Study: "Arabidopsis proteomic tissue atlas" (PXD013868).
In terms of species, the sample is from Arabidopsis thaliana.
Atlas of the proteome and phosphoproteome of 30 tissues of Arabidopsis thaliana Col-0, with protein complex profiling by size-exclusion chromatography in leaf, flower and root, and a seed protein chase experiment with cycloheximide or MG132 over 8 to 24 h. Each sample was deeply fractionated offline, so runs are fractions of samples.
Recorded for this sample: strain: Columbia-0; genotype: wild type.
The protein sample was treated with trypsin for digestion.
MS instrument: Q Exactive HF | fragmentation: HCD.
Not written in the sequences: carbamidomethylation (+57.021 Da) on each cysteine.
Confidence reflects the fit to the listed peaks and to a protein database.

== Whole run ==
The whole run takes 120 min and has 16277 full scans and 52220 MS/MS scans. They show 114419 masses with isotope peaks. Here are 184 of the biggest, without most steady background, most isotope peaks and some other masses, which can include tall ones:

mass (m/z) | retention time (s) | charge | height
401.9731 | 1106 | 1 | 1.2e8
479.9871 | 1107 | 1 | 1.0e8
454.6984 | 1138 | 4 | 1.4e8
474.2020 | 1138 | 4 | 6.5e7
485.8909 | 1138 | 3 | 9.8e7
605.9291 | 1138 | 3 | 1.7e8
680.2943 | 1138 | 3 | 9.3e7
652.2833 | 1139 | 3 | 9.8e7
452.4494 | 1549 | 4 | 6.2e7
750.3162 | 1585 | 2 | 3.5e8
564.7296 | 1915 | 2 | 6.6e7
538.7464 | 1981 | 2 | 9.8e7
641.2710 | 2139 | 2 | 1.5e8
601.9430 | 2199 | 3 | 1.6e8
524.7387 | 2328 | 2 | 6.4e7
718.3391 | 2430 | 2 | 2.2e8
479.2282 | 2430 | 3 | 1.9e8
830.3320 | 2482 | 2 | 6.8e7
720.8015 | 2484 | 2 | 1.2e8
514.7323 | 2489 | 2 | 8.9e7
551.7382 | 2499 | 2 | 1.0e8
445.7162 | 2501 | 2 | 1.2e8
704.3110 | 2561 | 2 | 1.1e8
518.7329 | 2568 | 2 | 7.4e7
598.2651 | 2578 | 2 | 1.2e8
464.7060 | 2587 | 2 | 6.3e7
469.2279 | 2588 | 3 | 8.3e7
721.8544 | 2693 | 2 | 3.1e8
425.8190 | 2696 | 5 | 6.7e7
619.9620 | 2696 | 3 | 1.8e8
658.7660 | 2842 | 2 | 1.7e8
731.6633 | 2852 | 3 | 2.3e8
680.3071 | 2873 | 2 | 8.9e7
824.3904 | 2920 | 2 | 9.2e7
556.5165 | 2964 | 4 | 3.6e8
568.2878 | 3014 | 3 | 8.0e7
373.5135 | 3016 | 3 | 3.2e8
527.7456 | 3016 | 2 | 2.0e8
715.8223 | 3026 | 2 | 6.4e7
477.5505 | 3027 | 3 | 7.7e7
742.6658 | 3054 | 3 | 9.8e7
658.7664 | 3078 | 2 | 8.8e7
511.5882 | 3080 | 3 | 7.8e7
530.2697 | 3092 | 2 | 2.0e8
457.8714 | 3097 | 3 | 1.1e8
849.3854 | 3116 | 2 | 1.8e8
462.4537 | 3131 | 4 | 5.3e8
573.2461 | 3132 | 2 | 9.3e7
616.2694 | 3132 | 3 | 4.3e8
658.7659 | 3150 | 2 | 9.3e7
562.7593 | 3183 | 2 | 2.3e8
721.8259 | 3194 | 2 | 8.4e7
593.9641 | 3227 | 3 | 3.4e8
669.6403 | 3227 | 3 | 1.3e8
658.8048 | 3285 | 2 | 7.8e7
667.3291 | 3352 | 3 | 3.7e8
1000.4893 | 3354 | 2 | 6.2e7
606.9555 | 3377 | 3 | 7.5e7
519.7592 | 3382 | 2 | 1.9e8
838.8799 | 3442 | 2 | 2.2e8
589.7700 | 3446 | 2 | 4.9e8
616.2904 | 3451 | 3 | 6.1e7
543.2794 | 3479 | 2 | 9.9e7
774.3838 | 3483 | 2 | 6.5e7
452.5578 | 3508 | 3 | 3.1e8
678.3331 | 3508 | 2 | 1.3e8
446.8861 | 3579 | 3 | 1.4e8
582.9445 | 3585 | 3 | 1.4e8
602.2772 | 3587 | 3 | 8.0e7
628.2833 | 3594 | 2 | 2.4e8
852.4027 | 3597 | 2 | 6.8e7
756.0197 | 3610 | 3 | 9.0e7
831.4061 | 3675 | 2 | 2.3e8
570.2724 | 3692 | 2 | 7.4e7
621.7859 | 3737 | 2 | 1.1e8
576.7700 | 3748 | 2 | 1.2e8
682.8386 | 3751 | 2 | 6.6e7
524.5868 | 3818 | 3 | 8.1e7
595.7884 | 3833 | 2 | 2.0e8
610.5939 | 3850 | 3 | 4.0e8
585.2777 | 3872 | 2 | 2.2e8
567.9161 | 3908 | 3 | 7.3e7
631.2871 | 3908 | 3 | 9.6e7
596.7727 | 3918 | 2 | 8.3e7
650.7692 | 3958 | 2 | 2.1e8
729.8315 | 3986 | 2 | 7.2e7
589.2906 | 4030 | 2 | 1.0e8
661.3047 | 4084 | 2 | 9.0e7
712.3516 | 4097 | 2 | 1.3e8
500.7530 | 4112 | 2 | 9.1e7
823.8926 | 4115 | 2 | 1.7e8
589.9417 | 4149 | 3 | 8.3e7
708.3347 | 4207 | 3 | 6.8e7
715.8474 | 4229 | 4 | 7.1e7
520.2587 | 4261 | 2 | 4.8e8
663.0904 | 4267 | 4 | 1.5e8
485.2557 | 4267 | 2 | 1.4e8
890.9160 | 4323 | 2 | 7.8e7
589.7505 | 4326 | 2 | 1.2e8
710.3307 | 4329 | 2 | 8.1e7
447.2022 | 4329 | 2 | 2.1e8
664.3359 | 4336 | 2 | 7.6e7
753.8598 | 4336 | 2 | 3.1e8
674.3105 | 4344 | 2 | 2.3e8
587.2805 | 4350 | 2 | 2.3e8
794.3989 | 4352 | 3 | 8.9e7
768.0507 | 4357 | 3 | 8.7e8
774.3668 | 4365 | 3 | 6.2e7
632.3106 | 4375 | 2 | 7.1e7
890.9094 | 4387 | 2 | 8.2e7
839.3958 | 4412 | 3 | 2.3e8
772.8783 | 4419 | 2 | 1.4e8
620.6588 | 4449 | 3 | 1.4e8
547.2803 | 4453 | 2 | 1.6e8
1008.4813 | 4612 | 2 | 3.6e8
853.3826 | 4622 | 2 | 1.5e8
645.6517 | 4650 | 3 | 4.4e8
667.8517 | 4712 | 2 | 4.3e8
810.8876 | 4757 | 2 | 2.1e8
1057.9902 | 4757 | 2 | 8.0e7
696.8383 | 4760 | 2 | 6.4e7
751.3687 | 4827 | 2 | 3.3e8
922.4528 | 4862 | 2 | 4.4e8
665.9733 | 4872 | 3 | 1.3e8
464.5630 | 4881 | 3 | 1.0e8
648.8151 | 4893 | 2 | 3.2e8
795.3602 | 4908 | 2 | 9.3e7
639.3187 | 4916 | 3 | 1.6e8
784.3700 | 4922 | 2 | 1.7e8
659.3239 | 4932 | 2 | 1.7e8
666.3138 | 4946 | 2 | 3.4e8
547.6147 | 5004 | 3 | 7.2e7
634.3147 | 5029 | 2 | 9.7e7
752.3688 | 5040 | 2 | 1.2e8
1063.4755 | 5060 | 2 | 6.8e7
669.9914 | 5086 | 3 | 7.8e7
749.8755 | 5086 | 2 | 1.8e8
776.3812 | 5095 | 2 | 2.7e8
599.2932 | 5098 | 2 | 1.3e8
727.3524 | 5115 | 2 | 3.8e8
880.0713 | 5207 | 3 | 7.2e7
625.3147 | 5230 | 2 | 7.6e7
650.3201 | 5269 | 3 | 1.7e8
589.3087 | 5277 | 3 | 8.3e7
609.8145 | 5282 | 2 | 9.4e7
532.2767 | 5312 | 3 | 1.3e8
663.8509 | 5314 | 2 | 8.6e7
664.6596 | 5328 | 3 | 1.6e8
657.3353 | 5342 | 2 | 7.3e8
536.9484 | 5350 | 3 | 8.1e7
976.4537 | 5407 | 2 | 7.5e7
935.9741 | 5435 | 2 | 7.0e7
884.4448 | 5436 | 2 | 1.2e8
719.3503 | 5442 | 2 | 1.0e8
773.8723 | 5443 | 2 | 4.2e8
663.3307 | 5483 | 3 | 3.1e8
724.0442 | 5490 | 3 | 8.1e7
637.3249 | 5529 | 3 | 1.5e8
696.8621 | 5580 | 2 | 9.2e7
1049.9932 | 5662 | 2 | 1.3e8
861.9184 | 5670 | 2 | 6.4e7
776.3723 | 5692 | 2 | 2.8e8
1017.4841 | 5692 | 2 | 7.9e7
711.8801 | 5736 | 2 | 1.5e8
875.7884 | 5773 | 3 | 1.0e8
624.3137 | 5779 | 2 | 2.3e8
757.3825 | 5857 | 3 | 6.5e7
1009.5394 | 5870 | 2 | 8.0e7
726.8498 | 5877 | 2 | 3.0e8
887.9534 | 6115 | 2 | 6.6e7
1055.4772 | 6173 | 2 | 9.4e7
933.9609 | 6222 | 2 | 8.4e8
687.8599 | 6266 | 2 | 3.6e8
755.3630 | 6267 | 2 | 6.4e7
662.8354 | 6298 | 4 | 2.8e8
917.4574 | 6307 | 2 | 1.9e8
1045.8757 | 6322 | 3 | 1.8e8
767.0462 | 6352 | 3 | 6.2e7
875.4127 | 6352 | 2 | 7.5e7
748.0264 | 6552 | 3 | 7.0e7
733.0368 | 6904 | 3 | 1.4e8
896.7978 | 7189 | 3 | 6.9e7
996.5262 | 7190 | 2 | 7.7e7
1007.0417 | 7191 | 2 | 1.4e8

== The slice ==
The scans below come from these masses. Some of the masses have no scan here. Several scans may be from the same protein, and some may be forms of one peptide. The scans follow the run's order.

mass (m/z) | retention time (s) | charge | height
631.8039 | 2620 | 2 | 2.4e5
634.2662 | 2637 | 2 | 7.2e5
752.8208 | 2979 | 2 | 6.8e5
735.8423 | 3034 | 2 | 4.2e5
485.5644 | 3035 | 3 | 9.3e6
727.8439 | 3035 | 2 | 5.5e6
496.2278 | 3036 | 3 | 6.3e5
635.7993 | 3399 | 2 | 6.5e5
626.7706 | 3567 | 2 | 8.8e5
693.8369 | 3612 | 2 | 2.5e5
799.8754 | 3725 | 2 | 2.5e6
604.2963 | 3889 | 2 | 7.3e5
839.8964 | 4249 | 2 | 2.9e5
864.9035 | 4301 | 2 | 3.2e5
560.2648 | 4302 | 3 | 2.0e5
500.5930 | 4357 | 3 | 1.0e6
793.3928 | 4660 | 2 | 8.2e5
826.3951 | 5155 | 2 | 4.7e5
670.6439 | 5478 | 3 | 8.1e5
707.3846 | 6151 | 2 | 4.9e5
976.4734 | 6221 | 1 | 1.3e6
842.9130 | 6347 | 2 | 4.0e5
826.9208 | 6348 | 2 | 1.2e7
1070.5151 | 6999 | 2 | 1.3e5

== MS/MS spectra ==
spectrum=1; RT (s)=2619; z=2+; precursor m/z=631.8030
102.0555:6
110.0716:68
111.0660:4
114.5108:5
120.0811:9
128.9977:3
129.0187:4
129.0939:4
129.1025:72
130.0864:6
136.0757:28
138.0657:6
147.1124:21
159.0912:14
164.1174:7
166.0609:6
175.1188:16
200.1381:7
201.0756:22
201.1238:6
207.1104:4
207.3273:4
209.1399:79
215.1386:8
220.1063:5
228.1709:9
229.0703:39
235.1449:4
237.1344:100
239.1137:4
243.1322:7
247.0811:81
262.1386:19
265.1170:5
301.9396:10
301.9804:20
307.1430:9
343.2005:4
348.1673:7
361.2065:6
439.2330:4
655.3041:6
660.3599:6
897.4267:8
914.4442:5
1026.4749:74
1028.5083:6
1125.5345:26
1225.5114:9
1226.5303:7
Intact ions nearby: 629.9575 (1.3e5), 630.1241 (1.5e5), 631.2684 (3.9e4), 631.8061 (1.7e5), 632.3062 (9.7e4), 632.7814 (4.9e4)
Best match: HVEELSEYTR (99%)
From: Vacuole membrane protein KMS2 (KMS2, F4I8Q7)
Explained peaks:
237.1344,b2
209.1399,a2
1026.4749,y8
110.0716,imm. H
136.0757,imm. Y
1125.5345,y9
175.1188,y1
897.4267,y7
215.1386,int. EL-CO
243.1322,int. EL
348.1673,b6²⁺
201.1238,int. LS
102.0555,imm. E
655.3041,y5
265.1170,int. YT
439.2330,y3

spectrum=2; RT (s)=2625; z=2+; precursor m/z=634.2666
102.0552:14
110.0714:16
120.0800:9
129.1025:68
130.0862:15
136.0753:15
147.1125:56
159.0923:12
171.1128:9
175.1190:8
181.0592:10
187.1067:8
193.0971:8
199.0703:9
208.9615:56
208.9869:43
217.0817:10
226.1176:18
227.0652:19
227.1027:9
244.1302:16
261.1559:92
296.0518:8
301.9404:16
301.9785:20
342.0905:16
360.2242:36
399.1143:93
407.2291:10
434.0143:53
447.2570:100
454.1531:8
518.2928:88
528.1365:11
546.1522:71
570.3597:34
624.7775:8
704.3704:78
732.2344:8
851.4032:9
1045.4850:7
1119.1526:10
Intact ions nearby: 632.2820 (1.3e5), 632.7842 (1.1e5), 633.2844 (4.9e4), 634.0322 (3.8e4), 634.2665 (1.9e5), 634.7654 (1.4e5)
Best match: EDDGM(ox)WASVNK (99%)
From: AFG1-like ATPase family protein (At2g25530, Q9SKJ6)
Explained peaks:
447.2570,y4
399.1143,b4-H2O
261.1559,y2
518.2928,y5
704.3704,y6
546.1522,b5-H2O
129.1025,y1-H2O
147.1125,y1
360.2242,y3
227.0652,b2-H2O
342.0905,b3-H2O
244.1302,y2-NH3
130.0862,y1-NH3
102.0552,a1
159.0923,imm. W
217.0817,a2
851.4032,y7
187.1067,int. SV
732.2344,b6-H2O

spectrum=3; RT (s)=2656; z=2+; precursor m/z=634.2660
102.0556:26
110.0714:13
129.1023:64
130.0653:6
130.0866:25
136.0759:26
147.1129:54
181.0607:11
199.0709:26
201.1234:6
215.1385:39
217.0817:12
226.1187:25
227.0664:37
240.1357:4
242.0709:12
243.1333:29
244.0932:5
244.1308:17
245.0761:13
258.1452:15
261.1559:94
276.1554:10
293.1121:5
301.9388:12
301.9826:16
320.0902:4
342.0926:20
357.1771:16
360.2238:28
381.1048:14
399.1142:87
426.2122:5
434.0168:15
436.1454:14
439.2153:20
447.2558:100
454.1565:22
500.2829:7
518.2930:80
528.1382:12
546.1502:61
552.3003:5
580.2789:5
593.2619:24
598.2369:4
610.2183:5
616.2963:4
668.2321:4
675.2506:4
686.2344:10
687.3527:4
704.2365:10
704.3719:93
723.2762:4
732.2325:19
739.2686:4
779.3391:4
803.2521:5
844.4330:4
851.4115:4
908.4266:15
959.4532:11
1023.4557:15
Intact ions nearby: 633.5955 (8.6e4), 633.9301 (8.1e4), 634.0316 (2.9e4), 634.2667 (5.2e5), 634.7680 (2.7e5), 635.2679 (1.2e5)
Same precursor as scan 2. The peaks in common include that scan's y1, y2, y3, y4, y5, y6 and y7.
Best match: EDDGM(ox)WASVNK (99%)
From: AFG1-like ATPase family protein (At2g25530, Q9SKJ6)
Explained peaks:
447.2558,y4
261.1559,y2
704.3719,y6
399.1142,b4-H2O
518.2930,y5
129.1023,y1-H2O
546.1502,b5-H2O
147.1129,y1
227.0664,b2-H2O
360.2238,y3
102.0556,a1
130.0866,y1-NH3
342.0926,b3-H2O
732.2325,b6-H2O
244.1308,y2-NH3
908.4266,y8
1023.4557,y9
258.1452,int. ASV
245.0761,b2
217.0817,a2
959.4532,y9-CH4SO
500.2829,y5-H2O
426.2122,y7²⁺
320.0902,int. DGM(ox)
851.4115,y7
844.4330,y8-CH4SO
240.1357,int. ASV-H2O

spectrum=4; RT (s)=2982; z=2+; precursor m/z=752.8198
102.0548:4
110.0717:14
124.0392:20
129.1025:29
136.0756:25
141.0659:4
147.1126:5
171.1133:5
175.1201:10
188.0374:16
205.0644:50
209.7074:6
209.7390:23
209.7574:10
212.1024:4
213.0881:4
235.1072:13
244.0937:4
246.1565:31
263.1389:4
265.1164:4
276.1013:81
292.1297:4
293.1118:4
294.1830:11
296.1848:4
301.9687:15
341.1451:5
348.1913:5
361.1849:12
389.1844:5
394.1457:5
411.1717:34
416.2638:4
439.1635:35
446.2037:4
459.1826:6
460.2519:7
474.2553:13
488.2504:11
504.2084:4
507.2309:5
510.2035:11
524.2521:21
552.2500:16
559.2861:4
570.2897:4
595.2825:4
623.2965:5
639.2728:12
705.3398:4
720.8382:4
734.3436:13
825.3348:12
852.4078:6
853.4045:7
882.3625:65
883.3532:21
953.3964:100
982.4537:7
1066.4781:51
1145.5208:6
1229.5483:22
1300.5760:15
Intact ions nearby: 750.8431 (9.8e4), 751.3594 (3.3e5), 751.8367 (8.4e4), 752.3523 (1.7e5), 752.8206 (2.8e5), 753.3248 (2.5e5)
Best match: GM(ox)AYIAGGEYDDAR (99%)
From: Peptidyl-prolyl cis-trans isomerase PASTICCINO1 (PAS1, Q7DMA9)
Explained peaks:
953.3964,y9
276.1013,b3
882.3625,y8
1066.4781,y10
205.0644,b2
439.1635,b4
411.1717,a4
246.1565,y2
136.0756,imm. Y
1229.5483,y11
524.2521,a5
552.2500,b5
1300.5760,y12
235.1072,int. AY
825.3348,y7
639.2728,y5
361.1849,y3
488.2504,b5-CH4SO
175.1201,y1
459.1826,y4-NH3
623.2965,b6
348.1913,int. AYI
559.2861,b6-CH4SO
293.1118,int. EY
244.0937,int. GGE
141.0659,b2-CH4SO
102.0548,imm. E
212.1024,b3-CH4SO
265.1164,int. EY-CO

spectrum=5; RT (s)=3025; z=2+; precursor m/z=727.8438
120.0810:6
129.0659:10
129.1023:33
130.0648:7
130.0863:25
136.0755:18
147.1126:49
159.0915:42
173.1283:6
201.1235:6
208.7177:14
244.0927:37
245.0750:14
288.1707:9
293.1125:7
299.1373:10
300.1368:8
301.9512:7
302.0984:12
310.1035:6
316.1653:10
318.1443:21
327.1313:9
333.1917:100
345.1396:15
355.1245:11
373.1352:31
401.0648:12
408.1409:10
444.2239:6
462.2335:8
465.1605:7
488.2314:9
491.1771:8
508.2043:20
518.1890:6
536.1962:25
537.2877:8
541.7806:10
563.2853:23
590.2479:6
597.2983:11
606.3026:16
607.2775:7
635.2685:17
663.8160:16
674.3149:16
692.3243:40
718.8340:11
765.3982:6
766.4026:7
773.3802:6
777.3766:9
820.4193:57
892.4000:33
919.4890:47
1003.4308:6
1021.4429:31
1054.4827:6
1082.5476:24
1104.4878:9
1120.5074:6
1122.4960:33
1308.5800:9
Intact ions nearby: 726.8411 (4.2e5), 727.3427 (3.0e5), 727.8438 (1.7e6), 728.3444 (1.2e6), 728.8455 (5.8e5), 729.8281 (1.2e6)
Best match: AGDEYVKETEWK (99%)
From: AT5g51950/MSG15_3 (MSG15.3, Q94KD2)
Explained peaks:
333.1917,y2
820.4193,y6
147.1126,y1
919.4890,y7
159.0915,imm. W
692.3243,y5
244.0927,b3
129.1023,y1-H2O
892.4000,b8
1122.4960,b10
373.1352,b4
536.1962,b5
130.0863,y1-NH3
1082.5476,y8
563.2853,y4
508.2043,a5
136.0755,imm. Y
635.2685,b6
663.8160,y10²⁺
674.3149,y5-H2O
606.3026,y9²⁺
345.1396,a4
245.0750,int. DE
302.0984,int. GDE
355.1245,b4-H2O
718.8340,prec-H2O²⁺
597.2983,y9-H2O²⁺
541.7806,y8²⁺
129.0659,b2
316.1653,y2-NH3
408.1409,int. DEY
1104.4878,b10-H2O
1308.5800,b11
488.2314,b9-H2O²⁺
462.2335,y3
293.1125,int. EY
465.1605,int. GDEY
518.1890,b5-H2O
444.2239,y3-H2O

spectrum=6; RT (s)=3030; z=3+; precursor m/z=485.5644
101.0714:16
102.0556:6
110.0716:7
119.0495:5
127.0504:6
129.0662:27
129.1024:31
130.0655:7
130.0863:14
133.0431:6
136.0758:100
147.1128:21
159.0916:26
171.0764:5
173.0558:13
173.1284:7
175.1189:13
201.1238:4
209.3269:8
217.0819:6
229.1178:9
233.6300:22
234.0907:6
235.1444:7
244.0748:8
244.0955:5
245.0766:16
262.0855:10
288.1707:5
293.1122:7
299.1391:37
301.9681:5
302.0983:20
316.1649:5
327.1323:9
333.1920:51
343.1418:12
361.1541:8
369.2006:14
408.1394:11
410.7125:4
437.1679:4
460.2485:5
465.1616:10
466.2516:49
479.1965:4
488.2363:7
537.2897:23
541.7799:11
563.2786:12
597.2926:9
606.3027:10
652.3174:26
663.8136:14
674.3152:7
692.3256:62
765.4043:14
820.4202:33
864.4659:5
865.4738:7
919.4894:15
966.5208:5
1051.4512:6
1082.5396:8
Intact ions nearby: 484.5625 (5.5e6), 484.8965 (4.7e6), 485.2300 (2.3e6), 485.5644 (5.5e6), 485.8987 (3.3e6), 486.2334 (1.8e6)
The same neutral mass as scan 5, in a different charge state and at about the same time. Shared peaks include that scan's y2, y4, y5, y6, y7, y8²⁺, y9²⁺ and y10²⁺.
Best match: AGDEYVKETEWK (99%)
From: AT5g51950/MSG15_3 (MSG15.3, Q94KD2)
Explained peaks:
136.0758,imm. Y
692.3256,y5
333.1920,y2
820.4202,y6
129.1024,y1-H2O
129.0662,b2
159.0916,imm. W
147.1128,y1
302.0983,int. GDE
245.0766,int. DE
101.0714,a2
919.4894,y7
130.0863,y1-NH3
663.8136,y10²⁺
173.0558,int. GD
563.2786,y4
408.1394,int. DEY
541.7799,y8²⁺
465.1616,int. GDEY
606.3027,y9²⁺
597.2926,y9-H2O²⁺
293.1122,int. EY
674.3152,y5-H2O
488.2363,int. KETE
102.0556,imm. E
217.0819,int. DE-CO
316.1649,y2-NH3
244.0955,b3
460.2485,y7²⁺
410.7125,y6²⁺
Likely also present: YYCTVIDAPGHR (3+, m/z 484.56): y1 175.1189, b2 327.1323, y3 369.2006, y4 466.2516, y5 537.2897, y6 652.3174, y7 765.4043, y8 864.4659

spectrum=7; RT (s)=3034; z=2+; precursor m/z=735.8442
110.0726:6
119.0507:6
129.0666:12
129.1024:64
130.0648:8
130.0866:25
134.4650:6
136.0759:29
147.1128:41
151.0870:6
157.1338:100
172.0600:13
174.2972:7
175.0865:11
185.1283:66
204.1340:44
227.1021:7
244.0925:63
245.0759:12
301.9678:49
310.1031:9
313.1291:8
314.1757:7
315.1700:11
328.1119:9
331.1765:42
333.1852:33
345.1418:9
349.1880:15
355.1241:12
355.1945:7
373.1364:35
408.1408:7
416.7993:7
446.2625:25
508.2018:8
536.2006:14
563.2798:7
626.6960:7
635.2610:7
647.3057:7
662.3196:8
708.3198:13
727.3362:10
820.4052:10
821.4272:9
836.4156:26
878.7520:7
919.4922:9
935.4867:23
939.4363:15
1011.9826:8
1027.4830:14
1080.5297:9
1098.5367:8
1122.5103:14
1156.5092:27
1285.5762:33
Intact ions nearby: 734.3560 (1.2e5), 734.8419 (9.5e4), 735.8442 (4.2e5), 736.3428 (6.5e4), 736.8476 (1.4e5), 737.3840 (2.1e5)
Compared with scan 5, the neutral mass is about 16.00 Da heavier. Recurring here: that scan's b2, b3, b4, b5, b6, b10 and y1. Shifted by that mass: that scan's y2 to 349.1880, y5 to 708.3198, y6 to 836.4156, y7 to 935.4867, y8 to 1098.5367.
Best match: AGDEYVKETEW(ox)K (90%)
From: AT5g51950/MSG15_3 (MSG15.3, Q94KD2)
Explained peaks:
129.1024,y1-H2O
244.0925,b3
331.1765,y2-H2O
147.1128,y1
373.1364,b4
136.0759,imm. Y
836.4156,y6
130.0866,y1-NH3
935.4867,y7
349.1880,y2
536.2006,b5
1122.5103,b10
708.3198,y5
355.1241,b4-H2O
129.0666,b2
727.3362,prec-NH3²⁺
1080.5297,y8-H2O
345.1418,a4
1098.5367,y8
508.2018,a5
408.1408,int. DEY
635.2610,b6

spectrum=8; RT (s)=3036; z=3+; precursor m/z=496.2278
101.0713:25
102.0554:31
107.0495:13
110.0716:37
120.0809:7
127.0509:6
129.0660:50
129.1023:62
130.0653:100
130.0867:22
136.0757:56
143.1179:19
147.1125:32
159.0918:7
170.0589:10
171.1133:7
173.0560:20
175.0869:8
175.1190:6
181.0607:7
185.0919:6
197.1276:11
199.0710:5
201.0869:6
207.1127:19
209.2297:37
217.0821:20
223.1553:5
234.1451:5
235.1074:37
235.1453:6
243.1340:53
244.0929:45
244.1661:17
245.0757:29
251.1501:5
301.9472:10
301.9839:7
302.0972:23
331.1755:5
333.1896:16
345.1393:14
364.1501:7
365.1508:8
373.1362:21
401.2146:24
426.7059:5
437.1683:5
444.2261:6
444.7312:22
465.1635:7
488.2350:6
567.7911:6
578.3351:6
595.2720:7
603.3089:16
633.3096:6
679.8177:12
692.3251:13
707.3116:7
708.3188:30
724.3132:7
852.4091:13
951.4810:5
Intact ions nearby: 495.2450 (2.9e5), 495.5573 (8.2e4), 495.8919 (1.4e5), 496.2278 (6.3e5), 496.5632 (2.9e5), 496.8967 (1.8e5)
Best match: none found

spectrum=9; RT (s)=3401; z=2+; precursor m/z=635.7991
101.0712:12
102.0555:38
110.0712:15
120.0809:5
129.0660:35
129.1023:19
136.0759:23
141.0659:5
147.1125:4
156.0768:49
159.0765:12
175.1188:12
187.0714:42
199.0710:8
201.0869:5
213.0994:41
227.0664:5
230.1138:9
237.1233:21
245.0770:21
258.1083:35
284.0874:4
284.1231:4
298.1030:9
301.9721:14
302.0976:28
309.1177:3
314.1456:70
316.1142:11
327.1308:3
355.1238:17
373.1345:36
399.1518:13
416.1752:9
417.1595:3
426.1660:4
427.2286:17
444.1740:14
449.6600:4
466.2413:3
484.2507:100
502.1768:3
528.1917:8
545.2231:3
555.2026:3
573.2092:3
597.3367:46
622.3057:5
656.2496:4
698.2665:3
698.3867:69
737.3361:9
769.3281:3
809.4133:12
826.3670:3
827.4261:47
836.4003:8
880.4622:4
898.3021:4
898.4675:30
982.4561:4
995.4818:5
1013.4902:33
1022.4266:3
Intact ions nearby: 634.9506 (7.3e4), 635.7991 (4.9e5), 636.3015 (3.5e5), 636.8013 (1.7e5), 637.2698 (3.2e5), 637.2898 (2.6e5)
Best match: AGEDAETLGLTGH (99%)
From: Aconitate hydratase 2, mitochondrial (ACO2, Q94A28)
Explained peaks:
484.2507,y5
314.1456,y3
698.3867,y7
156.0768,y1
827.4261,y8
597.3367,y6
187.0714,int. GE
213.0994,y2
102.0555,imm. E
373.1345,b4
258.1083,b3
129.0660,b2
1013.4902,y10
898.4675,y9
302.0976,int. GED
245.0770,int. ED
355.1238,b4-H2O
427.2286,y4
110.0712,imm. H
444.1740,b5
809.4133,y8-H2O
101.0712,a2
159.0765,int. TG
316.1142,int. EDA
416.1752,a5
230.1138,a3
298.1030,int. EDA-H2O
201.0869,int. AE
141.0659,int. TG-H2O
227.0664,int. ED-H2O
995.4818,y10-H2O
426.1660,b5-H2O
880.4622,y9-H2O
284.0874,int. GED-H2O
656.2496,b7-H2O
769.3281,b8-H2O
417.1595,int. DAET
826.3670,b9-H2O
555.2026,b6-H2O
466.2413,y5-H2O
545.2231,a6
573.2092,b6

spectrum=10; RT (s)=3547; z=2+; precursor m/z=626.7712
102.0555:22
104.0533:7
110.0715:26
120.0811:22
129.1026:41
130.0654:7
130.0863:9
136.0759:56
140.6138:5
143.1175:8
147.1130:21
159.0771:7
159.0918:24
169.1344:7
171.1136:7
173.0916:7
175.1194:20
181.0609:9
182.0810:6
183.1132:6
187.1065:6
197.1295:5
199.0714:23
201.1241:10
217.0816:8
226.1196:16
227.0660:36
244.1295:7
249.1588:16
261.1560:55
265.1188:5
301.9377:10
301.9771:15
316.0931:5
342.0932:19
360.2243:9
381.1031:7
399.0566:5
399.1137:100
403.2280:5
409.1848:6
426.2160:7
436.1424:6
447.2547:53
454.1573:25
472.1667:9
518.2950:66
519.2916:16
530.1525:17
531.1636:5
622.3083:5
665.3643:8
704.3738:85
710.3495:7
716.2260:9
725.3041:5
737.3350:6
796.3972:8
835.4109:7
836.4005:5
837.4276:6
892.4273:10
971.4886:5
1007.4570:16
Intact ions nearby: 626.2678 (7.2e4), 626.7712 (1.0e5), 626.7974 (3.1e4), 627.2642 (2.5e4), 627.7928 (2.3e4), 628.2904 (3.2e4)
Best match: EDDGMWASVNK with an M+1 precursor (99%)
From: AFG1-like ATPase family protein (At2g25530, Q9SKJ6)
Explained peaks:
399.1137,b4-H2O
704.3738,y6
518.2950,y5
261.1560,y2
447.2547,y4
129.1026,y1-H2O
227.0660,b2-H2O
159.0918,imm. W
102.0555,a1
147.1130,y1
342.0932,b3-H2O
530.1525,b5-H2O
1007.4570,y9
892.4273,y8
130.0863,y1-NH3
716.2260,b6-H2O
360.2243,y3
217.0816,a2
835.4109,y7
159.0771,int. AS
244.1295,y2-NH3
104.0533,imm. M
187.1065,int. SV

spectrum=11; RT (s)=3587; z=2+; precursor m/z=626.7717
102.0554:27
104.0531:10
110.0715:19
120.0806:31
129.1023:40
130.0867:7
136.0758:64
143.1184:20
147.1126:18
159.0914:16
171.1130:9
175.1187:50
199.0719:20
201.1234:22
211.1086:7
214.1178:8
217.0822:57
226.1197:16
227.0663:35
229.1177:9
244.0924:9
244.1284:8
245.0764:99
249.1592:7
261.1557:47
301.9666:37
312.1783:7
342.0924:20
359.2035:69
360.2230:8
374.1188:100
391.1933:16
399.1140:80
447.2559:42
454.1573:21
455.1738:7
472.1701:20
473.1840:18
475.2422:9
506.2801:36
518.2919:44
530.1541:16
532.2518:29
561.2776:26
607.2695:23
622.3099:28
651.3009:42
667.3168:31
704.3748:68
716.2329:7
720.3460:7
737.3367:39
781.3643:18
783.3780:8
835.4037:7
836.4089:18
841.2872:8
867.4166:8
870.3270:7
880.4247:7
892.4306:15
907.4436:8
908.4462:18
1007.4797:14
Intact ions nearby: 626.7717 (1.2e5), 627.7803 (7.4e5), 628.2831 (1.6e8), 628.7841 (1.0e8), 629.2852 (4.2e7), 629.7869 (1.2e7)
Best match: EDDGMWASVNK with an M+1 precursor (99%)
From: AFG1-like ATPase family protein (At2g25530, Q9SKJ6)
Explained peaks:
245.0764,b2
399.1140,b4-H2O
704.3748,y6
217.0822,a2
261.1557,y2
518.2919,y5
447.2559,y4
129.1023,y1-H2O
227.0663,b2-H2O
102.0554,a1
342.0924,b3-H2O
836.4089,y7 M+1
147.1126,y1
159.0914,imm. W
530.1541,b5-H2O
892.4306,y8
104.0531,imm. M
360.2230,y3
244.1284,y2-NH3
835.4037,y7
130.0867,y1-NH3
716.2329,b6-H2O

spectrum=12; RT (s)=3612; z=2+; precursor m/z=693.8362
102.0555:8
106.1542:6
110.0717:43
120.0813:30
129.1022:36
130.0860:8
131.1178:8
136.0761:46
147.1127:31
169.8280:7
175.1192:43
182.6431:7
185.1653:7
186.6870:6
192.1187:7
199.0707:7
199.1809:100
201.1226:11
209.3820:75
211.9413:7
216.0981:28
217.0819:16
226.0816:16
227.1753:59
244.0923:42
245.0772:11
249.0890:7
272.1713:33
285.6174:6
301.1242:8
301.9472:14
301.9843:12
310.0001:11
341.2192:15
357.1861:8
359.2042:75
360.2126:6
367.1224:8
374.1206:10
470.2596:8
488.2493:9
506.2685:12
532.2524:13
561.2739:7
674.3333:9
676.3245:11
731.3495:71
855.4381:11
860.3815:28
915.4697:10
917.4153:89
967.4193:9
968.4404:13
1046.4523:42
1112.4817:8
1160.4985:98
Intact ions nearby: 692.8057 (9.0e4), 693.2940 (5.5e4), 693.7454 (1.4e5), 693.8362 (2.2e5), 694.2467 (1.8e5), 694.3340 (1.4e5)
Best match: ILNEGEGWESPR (99%)
From: Peptidyl-prolyl cis-trans isomerase PASTICCINO1 (PAS1, Q7DMA9)
Explained peaks:
199.1809,a2
1160.4985,y10
917.4153,y8
359.2042,y3
731.3495,y6
227.1753,b2
175.1192,y1
244.0923,int. NE
1046.4523,y9
272.1713,y2
860.3815,y7
216.0981,int. NE-CO
217.0819,int. ES
226.0816,int. NE-H2O
341.2192,b3
488.2493,y4
674.3333,y5
470.2596,b4
102.0555,imm. E
199.0707,int. ES-H2O

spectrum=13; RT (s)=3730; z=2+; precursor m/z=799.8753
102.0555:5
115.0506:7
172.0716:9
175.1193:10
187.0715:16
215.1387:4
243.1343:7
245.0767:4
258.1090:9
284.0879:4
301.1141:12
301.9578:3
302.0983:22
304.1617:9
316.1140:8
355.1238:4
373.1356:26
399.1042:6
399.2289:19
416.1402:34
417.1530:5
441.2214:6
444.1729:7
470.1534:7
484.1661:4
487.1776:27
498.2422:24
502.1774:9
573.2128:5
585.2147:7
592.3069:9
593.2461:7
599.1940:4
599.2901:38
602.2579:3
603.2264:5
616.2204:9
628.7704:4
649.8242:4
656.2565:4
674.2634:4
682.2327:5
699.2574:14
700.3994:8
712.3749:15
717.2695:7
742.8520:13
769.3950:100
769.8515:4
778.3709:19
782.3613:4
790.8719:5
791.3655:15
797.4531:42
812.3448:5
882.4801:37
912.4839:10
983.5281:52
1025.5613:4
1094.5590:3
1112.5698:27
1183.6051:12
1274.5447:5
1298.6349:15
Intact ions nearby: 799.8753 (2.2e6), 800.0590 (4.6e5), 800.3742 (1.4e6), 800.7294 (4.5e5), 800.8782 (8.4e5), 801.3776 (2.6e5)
Best match: (carb)-AGEDAETLGLTGHER (85%)
From: Aconitate hydratase 2, mitochondrial (ACO2, Q94A28)
Explained peaks:
769.3950,y7
983.5281,y9
599.2901,y5
882.4801,y8
416.1402,b4
1112.5698,y10
487.1776,b5
373.1356,int. GEDA
498.2422,y4
302.0983,int. GED
187.0715,int. GE
1298.6349,y12
712.3749,y6
791.3655,prec-NH3²⁺
699.2574,b7-H2O
742.8520,y14²⁺
301.1141,b3
1183.6051,y11
175.1193,y1
304.1617,y2
592.3069,y11²⁺
172.0716,b2
616.2204,b6
316.1140,int. EDA
717.2695,b7
115.0506,b1
441.2214,y3
812.3448,b8-H2O
102.0555,imm. E
790.8719,prec-H2O²⁺
215.1387,int. TL
284.0879,int. GED-H2O
649.8242,y12²⁺
245.0767,int. ED
1094.5590,y10-H2O

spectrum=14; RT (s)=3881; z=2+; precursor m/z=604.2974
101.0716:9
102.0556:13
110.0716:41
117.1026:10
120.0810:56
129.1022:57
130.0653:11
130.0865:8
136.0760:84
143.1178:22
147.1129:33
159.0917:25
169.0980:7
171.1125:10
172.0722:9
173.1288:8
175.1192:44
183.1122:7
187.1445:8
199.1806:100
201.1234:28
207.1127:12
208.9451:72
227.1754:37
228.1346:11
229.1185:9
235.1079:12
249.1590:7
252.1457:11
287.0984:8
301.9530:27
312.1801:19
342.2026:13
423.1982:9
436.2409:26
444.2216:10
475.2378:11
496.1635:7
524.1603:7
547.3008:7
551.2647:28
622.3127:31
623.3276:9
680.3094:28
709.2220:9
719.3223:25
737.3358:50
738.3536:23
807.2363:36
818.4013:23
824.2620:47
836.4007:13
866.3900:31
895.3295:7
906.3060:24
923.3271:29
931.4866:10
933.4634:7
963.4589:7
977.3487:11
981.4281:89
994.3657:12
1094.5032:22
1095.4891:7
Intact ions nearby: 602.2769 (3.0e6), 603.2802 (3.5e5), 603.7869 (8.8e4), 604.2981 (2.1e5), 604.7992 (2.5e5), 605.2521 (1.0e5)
Best match: ILDWEN(deam)TSTK (99%)
From: Aconitate hydratase 2, mitochondrial (ACO2, Q94A28)
Explained peaks:
199.1806,a2
129.1022,y1-H2O
227.1754,b2
147.1129,y1
866.3900,y7
551.2647,y5
680.3094,y6
436.2409,y4
159.0917,imm. W
1094.5032,y9
342.2026,b3
102.0556,imm. E
130.0865,y1-NH3

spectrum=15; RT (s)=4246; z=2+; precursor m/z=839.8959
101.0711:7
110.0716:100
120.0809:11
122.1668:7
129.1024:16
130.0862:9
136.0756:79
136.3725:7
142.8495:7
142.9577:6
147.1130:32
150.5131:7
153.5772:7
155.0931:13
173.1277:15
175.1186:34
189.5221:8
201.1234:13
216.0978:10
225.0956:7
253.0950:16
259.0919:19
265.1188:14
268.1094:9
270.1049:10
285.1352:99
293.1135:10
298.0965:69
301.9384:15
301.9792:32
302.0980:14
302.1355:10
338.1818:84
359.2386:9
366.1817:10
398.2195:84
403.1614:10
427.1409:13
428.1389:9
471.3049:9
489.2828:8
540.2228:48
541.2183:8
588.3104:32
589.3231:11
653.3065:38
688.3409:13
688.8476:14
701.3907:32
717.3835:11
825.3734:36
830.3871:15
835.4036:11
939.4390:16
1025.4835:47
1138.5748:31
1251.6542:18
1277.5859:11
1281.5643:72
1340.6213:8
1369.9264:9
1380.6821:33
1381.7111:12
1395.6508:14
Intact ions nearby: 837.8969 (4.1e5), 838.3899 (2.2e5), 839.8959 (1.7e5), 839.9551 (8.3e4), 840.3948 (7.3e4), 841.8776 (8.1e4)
Best match: HCEIISIGSEVDYR with an M+1 precursor (99%)
From: AFG1-like ATPase family protein (At2g25530, Q9SKJ6)
Explained peaks:
110.0716,imm. H
338.1818,y2
136.0756,imm. Y
298.0965,b2
540.2228,b4
1025.4835,y9
653.3065,b5
825.3734,y7
175.1186,y1
1138.5748,y10
1251.6542,y11
830.3871,prec-H2O²⁺
173.1277,int. IS-CO
427.1409,b3
201.1234,int. IS
403.1614,int. CEI
270.1049,a2
1340.6213,b12

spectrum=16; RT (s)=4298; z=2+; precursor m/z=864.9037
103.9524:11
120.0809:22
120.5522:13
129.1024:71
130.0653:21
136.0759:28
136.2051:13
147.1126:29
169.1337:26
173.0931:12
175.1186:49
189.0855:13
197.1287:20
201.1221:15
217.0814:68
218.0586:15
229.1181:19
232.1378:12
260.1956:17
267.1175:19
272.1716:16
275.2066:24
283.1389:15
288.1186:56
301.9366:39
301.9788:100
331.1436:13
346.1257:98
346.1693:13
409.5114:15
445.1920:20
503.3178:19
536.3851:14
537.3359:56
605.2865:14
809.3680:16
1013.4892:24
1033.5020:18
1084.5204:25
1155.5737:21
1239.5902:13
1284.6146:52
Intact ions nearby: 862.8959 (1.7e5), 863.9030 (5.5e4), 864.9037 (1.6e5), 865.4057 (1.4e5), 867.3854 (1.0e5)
Best match: TDEVEAAYEW(diox)VEKK (85%)
From: AT5g51950/MSG15_3 (MSG15.3, Q94KD2)
Explained peaks:
346.1257,b3
129.1024,y1-H2O
217.0814,b2
1284.6146,y10
147.1126,y1
136.0759,imm. Y
1084.5204,y8
1013.4892,y7
275.2066,y2
1155.5737,y9
445.1920,b4
503.3178,y4
189.0855,a2

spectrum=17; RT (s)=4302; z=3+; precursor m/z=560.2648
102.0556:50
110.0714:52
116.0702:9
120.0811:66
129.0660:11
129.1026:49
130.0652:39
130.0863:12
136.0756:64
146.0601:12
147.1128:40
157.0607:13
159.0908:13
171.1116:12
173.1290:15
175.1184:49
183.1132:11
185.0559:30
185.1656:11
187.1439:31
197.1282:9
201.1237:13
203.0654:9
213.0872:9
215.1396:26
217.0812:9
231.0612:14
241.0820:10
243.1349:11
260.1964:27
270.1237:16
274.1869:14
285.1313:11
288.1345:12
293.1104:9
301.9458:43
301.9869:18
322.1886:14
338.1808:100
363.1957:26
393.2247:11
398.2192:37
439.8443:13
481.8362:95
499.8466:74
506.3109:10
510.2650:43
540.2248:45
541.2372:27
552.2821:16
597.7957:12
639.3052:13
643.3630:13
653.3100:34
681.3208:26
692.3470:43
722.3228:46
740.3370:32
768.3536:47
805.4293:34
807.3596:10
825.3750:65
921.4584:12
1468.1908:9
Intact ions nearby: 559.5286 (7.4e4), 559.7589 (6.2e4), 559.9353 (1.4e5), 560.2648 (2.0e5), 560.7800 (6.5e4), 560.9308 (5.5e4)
Best match: HCEIISIGSEVDYR with an M+1 precursor (90%)
From: AFG1-like ATPase family protein (At2g25530, Q9SKJ6)
Explained peaks:
338.1808,y2
825.3750,y7
136.0756,imm. Y
110.0714,imm. H
102.0556,imm. E
175.1184,y1
768.3536,y6
722.3228,b6-H2O
540.2248,b4
653.3100,b5
740.3370,b6
681.3208,y5
552.2821,y4
807.3596,y7-H2O

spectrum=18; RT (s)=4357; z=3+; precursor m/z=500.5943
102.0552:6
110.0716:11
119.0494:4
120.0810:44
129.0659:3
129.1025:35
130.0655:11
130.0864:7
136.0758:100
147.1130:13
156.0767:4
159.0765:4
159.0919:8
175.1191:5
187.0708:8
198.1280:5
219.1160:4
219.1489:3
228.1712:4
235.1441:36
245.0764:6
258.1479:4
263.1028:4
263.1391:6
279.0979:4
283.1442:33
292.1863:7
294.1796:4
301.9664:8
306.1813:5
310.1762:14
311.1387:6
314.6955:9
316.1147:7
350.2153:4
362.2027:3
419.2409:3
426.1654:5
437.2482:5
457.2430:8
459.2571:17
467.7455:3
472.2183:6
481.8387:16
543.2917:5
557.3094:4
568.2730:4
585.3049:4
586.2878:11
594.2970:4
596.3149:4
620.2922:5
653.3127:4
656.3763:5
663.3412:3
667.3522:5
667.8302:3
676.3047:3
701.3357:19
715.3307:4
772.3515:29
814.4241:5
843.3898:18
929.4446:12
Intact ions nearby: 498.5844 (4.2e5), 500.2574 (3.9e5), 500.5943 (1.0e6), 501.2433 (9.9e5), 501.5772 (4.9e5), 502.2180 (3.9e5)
Best match: VKEWLAGEEFYK with an M+1 precursor (99%)
From: AFG1-like ATPase family protein (At2g25530, Q9SKJ6)
Explained peaks:
136.0758,imm. Y
120.0810,imm. F
129.1025,y1-H2O
283.1442,int. FY-CO
772.3515,y6
843.3898,y7
310.1762,y2
147.1130,y1
586.2878,y4
457.2430,y3
187.0708,int. GE
159.0919,imm. W
130.0864,y1-NH3
316.1147,int. GEE
311.1387,int. FY
102.0552,imm. E
656.3763,b5
543.2917,b4
228.1712,b2
159.0765,int. GE-CO
715.3307,y5
557.3094,int. KEWL
568.2730,y4-H2O
129.0659,int. AG
667.8302,b11-H2O²⁺

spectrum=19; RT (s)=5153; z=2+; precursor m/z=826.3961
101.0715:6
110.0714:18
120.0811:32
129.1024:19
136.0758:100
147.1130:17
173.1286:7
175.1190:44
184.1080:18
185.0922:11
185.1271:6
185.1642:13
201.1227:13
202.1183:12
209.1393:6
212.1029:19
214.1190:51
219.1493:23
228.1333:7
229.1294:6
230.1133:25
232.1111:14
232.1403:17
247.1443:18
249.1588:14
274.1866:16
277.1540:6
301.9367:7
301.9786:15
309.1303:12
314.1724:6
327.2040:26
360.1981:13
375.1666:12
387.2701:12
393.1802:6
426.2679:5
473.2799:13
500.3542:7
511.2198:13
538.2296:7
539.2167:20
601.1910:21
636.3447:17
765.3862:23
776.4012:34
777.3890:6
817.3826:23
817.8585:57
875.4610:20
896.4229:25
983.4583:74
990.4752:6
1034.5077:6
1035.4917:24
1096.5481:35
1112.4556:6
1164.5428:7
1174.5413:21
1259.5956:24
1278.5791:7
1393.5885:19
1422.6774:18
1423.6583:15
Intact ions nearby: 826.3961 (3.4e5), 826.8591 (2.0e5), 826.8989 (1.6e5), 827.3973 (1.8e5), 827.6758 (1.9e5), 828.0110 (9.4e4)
Best match: QTYYLSMEYLQGR (99%)
From: Alpha-glucan phosphorylase 2, cytosolic (PHS2, Q9SD76)
Explained peaks:
136.0758,imm. Y
983.4583,y8
175.1190,y1
1096.5481,y9
896.4229,y7
230.1133,b2
1259.5956,y10
817.3826,prec-H2O²⁺
765.3862,y6
539.2167,b4-NH3
212.1029,b2-H2O
1422.6774,y11
232.1403,y2
636.3447,y5
249.1588,int. YL-CO
201.1227,int. LS
360.1981,y3
473.2799,y4
202.1183,a2
375.1666,b3-H2O
173.1286,int. LS-CO
538.2296,b4-H2O
393.1802,b3
101.0715,a1
277.1540,int. YL

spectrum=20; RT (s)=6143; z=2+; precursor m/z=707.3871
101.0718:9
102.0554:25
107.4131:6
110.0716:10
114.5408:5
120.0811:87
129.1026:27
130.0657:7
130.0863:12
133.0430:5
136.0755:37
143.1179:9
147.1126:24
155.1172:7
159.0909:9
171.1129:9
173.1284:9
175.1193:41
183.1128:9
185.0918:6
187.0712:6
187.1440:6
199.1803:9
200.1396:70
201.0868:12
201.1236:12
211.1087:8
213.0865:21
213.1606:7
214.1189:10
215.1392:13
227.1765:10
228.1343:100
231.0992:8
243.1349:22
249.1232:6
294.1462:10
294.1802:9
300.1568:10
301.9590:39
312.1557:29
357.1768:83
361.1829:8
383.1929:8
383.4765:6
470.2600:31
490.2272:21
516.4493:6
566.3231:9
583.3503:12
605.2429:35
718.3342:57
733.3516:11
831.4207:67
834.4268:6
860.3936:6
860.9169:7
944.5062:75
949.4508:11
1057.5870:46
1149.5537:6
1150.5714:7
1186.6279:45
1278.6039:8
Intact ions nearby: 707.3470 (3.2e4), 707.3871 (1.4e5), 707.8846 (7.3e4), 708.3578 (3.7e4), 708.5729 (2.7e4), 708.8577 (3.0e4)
Best match: NLEILILDEADR (90%)
From: Endoglucanase (AT9943_LOCUS5215, A0A7G2E832) (or a close relative)
Explained peaks:
228.1343,b2
357.1768,b3
944.5062,y8
200.1396,a2
831.4207,y7
718.3342,y6
1057.5870,y9
1186.6279,y10
175.1193,y1
470.2600,b4
102.0554,imm. E
243.1349,int. LE
490.2272,y4
215.1392,int. LE-CO
583.3503,b5
201.0868,int. EA
227.1765,int. IL
199.1803,int. IL-CO
566.3231,b5-NH3
211.1087,b2-NH3
361.1829,y3
187.0712,int. AD

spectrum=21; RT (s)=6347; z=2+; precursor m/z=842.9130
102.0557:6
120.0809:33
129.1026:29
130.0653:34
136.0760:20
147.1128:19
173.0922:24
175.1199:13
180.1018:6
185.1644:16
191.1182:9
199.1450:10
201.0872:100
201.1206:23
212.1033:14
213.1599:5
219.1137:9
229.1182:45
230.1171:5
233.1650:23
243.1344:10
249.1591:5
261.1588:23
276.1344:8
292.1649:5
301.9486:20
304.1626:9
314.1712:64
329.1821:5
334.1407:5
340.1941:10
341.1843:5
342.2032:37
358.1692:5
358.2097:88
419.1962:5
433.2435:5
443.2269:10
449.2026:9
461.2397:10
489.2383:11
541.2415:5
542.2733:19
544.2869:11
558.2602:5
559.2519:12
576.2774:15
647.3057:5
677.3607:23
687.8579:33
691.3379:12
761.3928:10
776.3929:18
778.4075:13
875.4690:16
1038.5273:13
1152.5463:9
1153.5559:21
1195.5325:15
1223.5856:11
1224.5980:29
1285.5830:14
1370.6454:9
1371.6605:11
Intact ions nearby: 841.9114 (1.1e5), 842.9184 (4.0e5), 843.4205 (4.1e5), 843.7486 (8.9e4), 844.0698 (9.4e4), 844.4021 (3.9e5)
Best match: AELFADYVSIW(diox)PNK (90%)
From: Alpha-glucan phosphorylase 2, cytosolic (PHS2, Q9SD76)
Explained peaks:
201.0872,b2
358.2097,y3
314.1712,b3
120.0809,imm. F
1224.5980,y10
129.1026,y1-H2O
173.0922,a2
261.1588,y2
1153.5559,y9
136.0760,imm. Y
147.1128,y1
776.3929,y6
875.4690,y7
576.2774,y4
212.1033,int. PN
1038.5273,y8
559.2519,y4-NH3
1371.6605,y11
443.2269,b4-H2O
461.2397,b4
243.1344,int. EL
219.1137,int. FA
191.1182,int. FA-CO
449.2026,int. ADYV
102.0557,imm. E
647.3057,b6
433.2435,a4
341.1843,y3-NH3
334.1407,int. FAD
419.1962,int. SIW(diox)

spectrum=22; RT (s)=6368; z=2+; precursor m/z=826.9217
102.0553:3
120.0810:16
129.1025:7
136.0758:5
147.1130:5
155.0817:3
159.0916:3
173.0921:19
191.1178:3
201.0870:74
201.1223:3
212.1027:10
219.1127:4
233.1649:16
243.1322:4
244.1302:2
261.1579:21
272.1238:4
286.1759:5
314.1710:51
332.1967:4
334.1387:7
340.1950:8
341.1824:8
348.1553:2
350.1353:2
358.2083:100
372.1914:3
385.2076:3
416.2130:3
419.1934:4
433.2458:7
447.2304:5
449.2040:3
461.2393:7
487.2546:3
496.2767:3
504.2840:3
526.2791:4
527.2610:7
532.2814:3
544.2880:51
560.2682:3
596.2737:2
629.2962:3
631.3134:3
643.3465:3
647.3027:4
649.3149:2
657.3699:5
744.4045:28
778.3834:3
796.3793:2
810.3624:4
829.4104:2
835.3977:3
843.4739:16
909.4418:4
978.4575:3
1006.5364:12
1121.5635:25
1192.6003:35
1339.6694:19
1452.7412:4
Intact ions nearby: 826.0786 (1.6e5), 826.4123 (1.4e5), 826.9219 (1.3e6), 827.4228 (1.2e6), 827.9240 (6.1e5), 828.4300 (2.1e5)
Compared with scan 21, this peptide measures about 31.98 Da lighter. Recurring here: scan 21's b2, b3, b4, b6, y1, y2 and y3. Shifted by that mass: scan 21's y4 to 544.2880, y6 to 744.4045, y7 to 843.4739, y8 to 1006.5364, y9 to 1121.5635.
Best match: AELFADYVSIWPNK (99%)
From: Alpha-glucan phosphorylase 2, cytosolic (PHS2, Q9SD76)
Explained peaks:
358.2083,y3
201.0870,b2
544.2880,y4
314.1710,b3
1192.6003,y10
744.4045,y6
1121.5635,y9
261.1579,y2
1339.6694,y11
173.0921,a2
843.4739,y7
120.0810,imm. F
1006.5364,y8
212.1027,int. PN
341.1824,y3-NH3
461.2393,b4
433.2458,a4
334.1387,int. FAD
527.2610,y4-NH3
129.1025,y1-H2O
147.1130,y1
657.3699,y5
286.1759,a3
136.0758,imm. Y
647.3027,b6
1452.7412,y12
526.2791,y4-H2O
810.3624,b7
219.1127,int. FA
909.4418,b8
332.1967,int. LFA
243.1322,int. EL
201.1223,int. SI
504.2840,a5
532.2814,b5
978.4575,b9-H2O
629.2962,b6-H2O
159.0916,imm. W
191.1178,int. FA-CO
102.0553,imm. E
449.2040,int. ADYV
350.1353,int. ADY
244.1302,y2-NH3

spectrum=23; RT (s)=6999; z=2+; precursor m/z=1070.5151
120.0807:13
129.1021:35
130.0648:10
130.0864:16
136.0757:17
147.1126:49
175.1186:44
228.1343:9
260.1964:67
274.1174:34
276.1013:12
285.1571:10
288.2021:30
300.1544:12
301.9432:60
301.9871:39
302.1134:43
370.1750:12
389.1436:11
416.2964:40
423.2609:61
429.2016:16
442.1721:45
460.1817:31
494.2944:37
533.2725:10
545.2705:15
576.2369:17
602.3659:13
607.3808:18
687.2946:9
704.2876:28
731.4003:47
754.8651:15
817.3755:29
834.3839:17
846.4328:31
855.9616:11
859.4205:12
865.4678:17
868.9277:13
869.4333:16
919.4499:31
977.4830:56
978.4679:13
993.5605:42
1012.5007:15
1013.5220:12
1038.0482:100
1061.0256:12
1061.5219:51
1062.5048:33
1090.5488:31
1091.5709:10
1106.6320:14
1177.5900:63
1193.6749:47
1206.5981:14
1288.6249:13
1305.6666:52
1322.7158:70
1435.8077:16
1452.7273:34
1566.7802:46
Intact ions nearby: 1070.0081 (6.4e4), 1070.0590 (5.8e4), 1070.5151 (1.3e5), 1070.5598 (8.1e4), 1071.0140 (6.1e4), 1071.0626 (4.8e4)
Best match: DWTGLNFQSIMDEADKIR with an M+1 precursor (99%)
From: Peptidyl-prolyl cis-trans isomerase PASTICCINO1 (PAS1, Q7DMA9)
Explained peaks:
1177.5900,y10
977.4830,y8
1305.6666,y11
1061.5219,prec-H2O²⁺ M+1
731.4003,y6
1566.7802,y13
442.1721,b4-H2O
175.1186,y1
302.1134,b2
416.2964,y3
274.1174,a2
1452.7273,y12
846.4328,y7
460.1817,b4
919.4499,y16²⁺
1090.5488,y9
288.2021,y2
834.3839,b7
869.4333,y15²⁺ M+1
1012.5007,y17²⁺
602.3659,y5
1288.6249,y11-NH3
868.9277,y15²⁺
120.0807,imm. F
1061.0256,prec-H2O²⁺
285.1571,int. GLN
228.1343,int. LN

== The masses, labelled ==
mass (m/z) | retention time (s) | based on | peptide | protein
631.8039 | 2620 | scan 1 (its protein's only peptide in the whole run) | HVEELSEYTR | KMS2 (rests on one peptide)
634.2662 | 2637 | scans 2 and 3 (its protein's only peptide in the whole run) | EDDGM(ox)WASVNK | AFG1-like ATPase family protein (Q9SKJ6) (rests on one peptide)
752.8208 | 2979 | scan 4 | GM(ox)AYIAGGEYDDAR | PAS1
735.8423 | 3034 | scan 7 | AGDEYVKETEW(ox)K | MSG15.3
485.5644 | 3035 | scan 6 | AGDEYVKETEWK | MSG15.3
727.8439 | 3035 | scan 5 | AGDEYVKETEWK | MSG15.3
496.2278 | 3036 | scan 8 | not assigned | -
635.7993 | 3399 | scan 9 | AGEDAETLGLTGH | ACO2
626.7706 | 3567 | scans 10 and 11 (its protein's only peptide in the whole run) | EDDGMWASVNK with an M+1 precursor | AFG1-like ATPase family protein (Q9SKJ6) (rests on one peptide)
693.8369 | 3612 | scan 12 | ILNEGEGWESPR | PAS1
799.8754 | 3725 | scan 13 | (carb)-AGEDAETLGLTGHER | ACO2
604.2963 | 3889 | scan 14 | ILDWEN(deam)TSTK | ACO2
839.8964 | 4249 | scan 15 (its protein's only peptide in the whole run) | HCEIISIGSEVDYR with an M+1 precursor | AFG1-like ATPase family protein (Q9SKJ6) (rests on one peptide)
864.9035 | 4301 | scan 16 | TDEVEAAYEW(diox)VEKK | MSG15.3
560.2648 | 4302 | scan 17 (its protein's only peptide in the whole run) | HCEIISIGSEVDYR with an M+1 precursor | AFG1-like ATPase family protein (Q9SKJ6) (rests on one peptide)
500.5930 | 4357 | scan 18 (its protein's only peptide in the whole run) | VKEWLAGEEFYK with an M+1 precursor | AFG1-like ATPase family protein (Q9SKJ6) (rests on one peptide)
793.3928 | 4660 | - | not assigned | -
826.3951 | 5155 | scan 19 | QTYYLSMEYLQGR | PHS2
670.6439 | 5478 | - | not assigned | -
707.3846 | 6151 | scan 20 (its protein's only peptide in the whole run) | NLEILILDEADR | Endoglucanase (A0A7G2E832) (or a close relative) (rests on one peptide)
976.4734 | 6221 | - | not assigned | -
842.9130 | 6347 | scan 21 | AELFADYVSIW(diox)PNK | PHS2
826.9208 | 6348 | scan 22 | AELFADYVSIWPNK | PHS2
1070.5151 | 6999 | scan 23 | DWTGLNFQSIMDEADKIR with an M+1 precursor | PAS1

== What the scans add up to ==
- Scans 2, 3, 10, 11, 15, 17 and 18: 3 peptides of AFG1-like ATPase family protein (At2g25530, Q9SKJ6). These scans cover residues 182-192, 318-329 and 420-433 of its 655 residues.
- Scans 4, 12 and 23: 3 peptides of Peptidyl-prolyl cis-trans isomerase PASTICCINO1 (PAS1, Q7DMA9). These scans cover residues 162-173, 387-404 and 490-503 of its 635 residues.
- Scans 5, 6, 7 and 16: 2 peptides of AT5g51950/MSG15_3 (MSG15.3, Q94KD2). These scans cover residues 135-160 of its 586 residues.
- Scans 9, 13 and 14: 3 peptides of Aconitate hydratase 2, mitochondrial (ACO2, Q94A28). These scans cover residues 164-173 and 922-936 of its 995 residues.
- Scans 19, 21 and 22: 2 peptides of Alpha-glucan phosphorylase 2, cytosolic (PHS2, Q9SD76). These scans cover residues 84-96 and 468-481 of its 841 residues.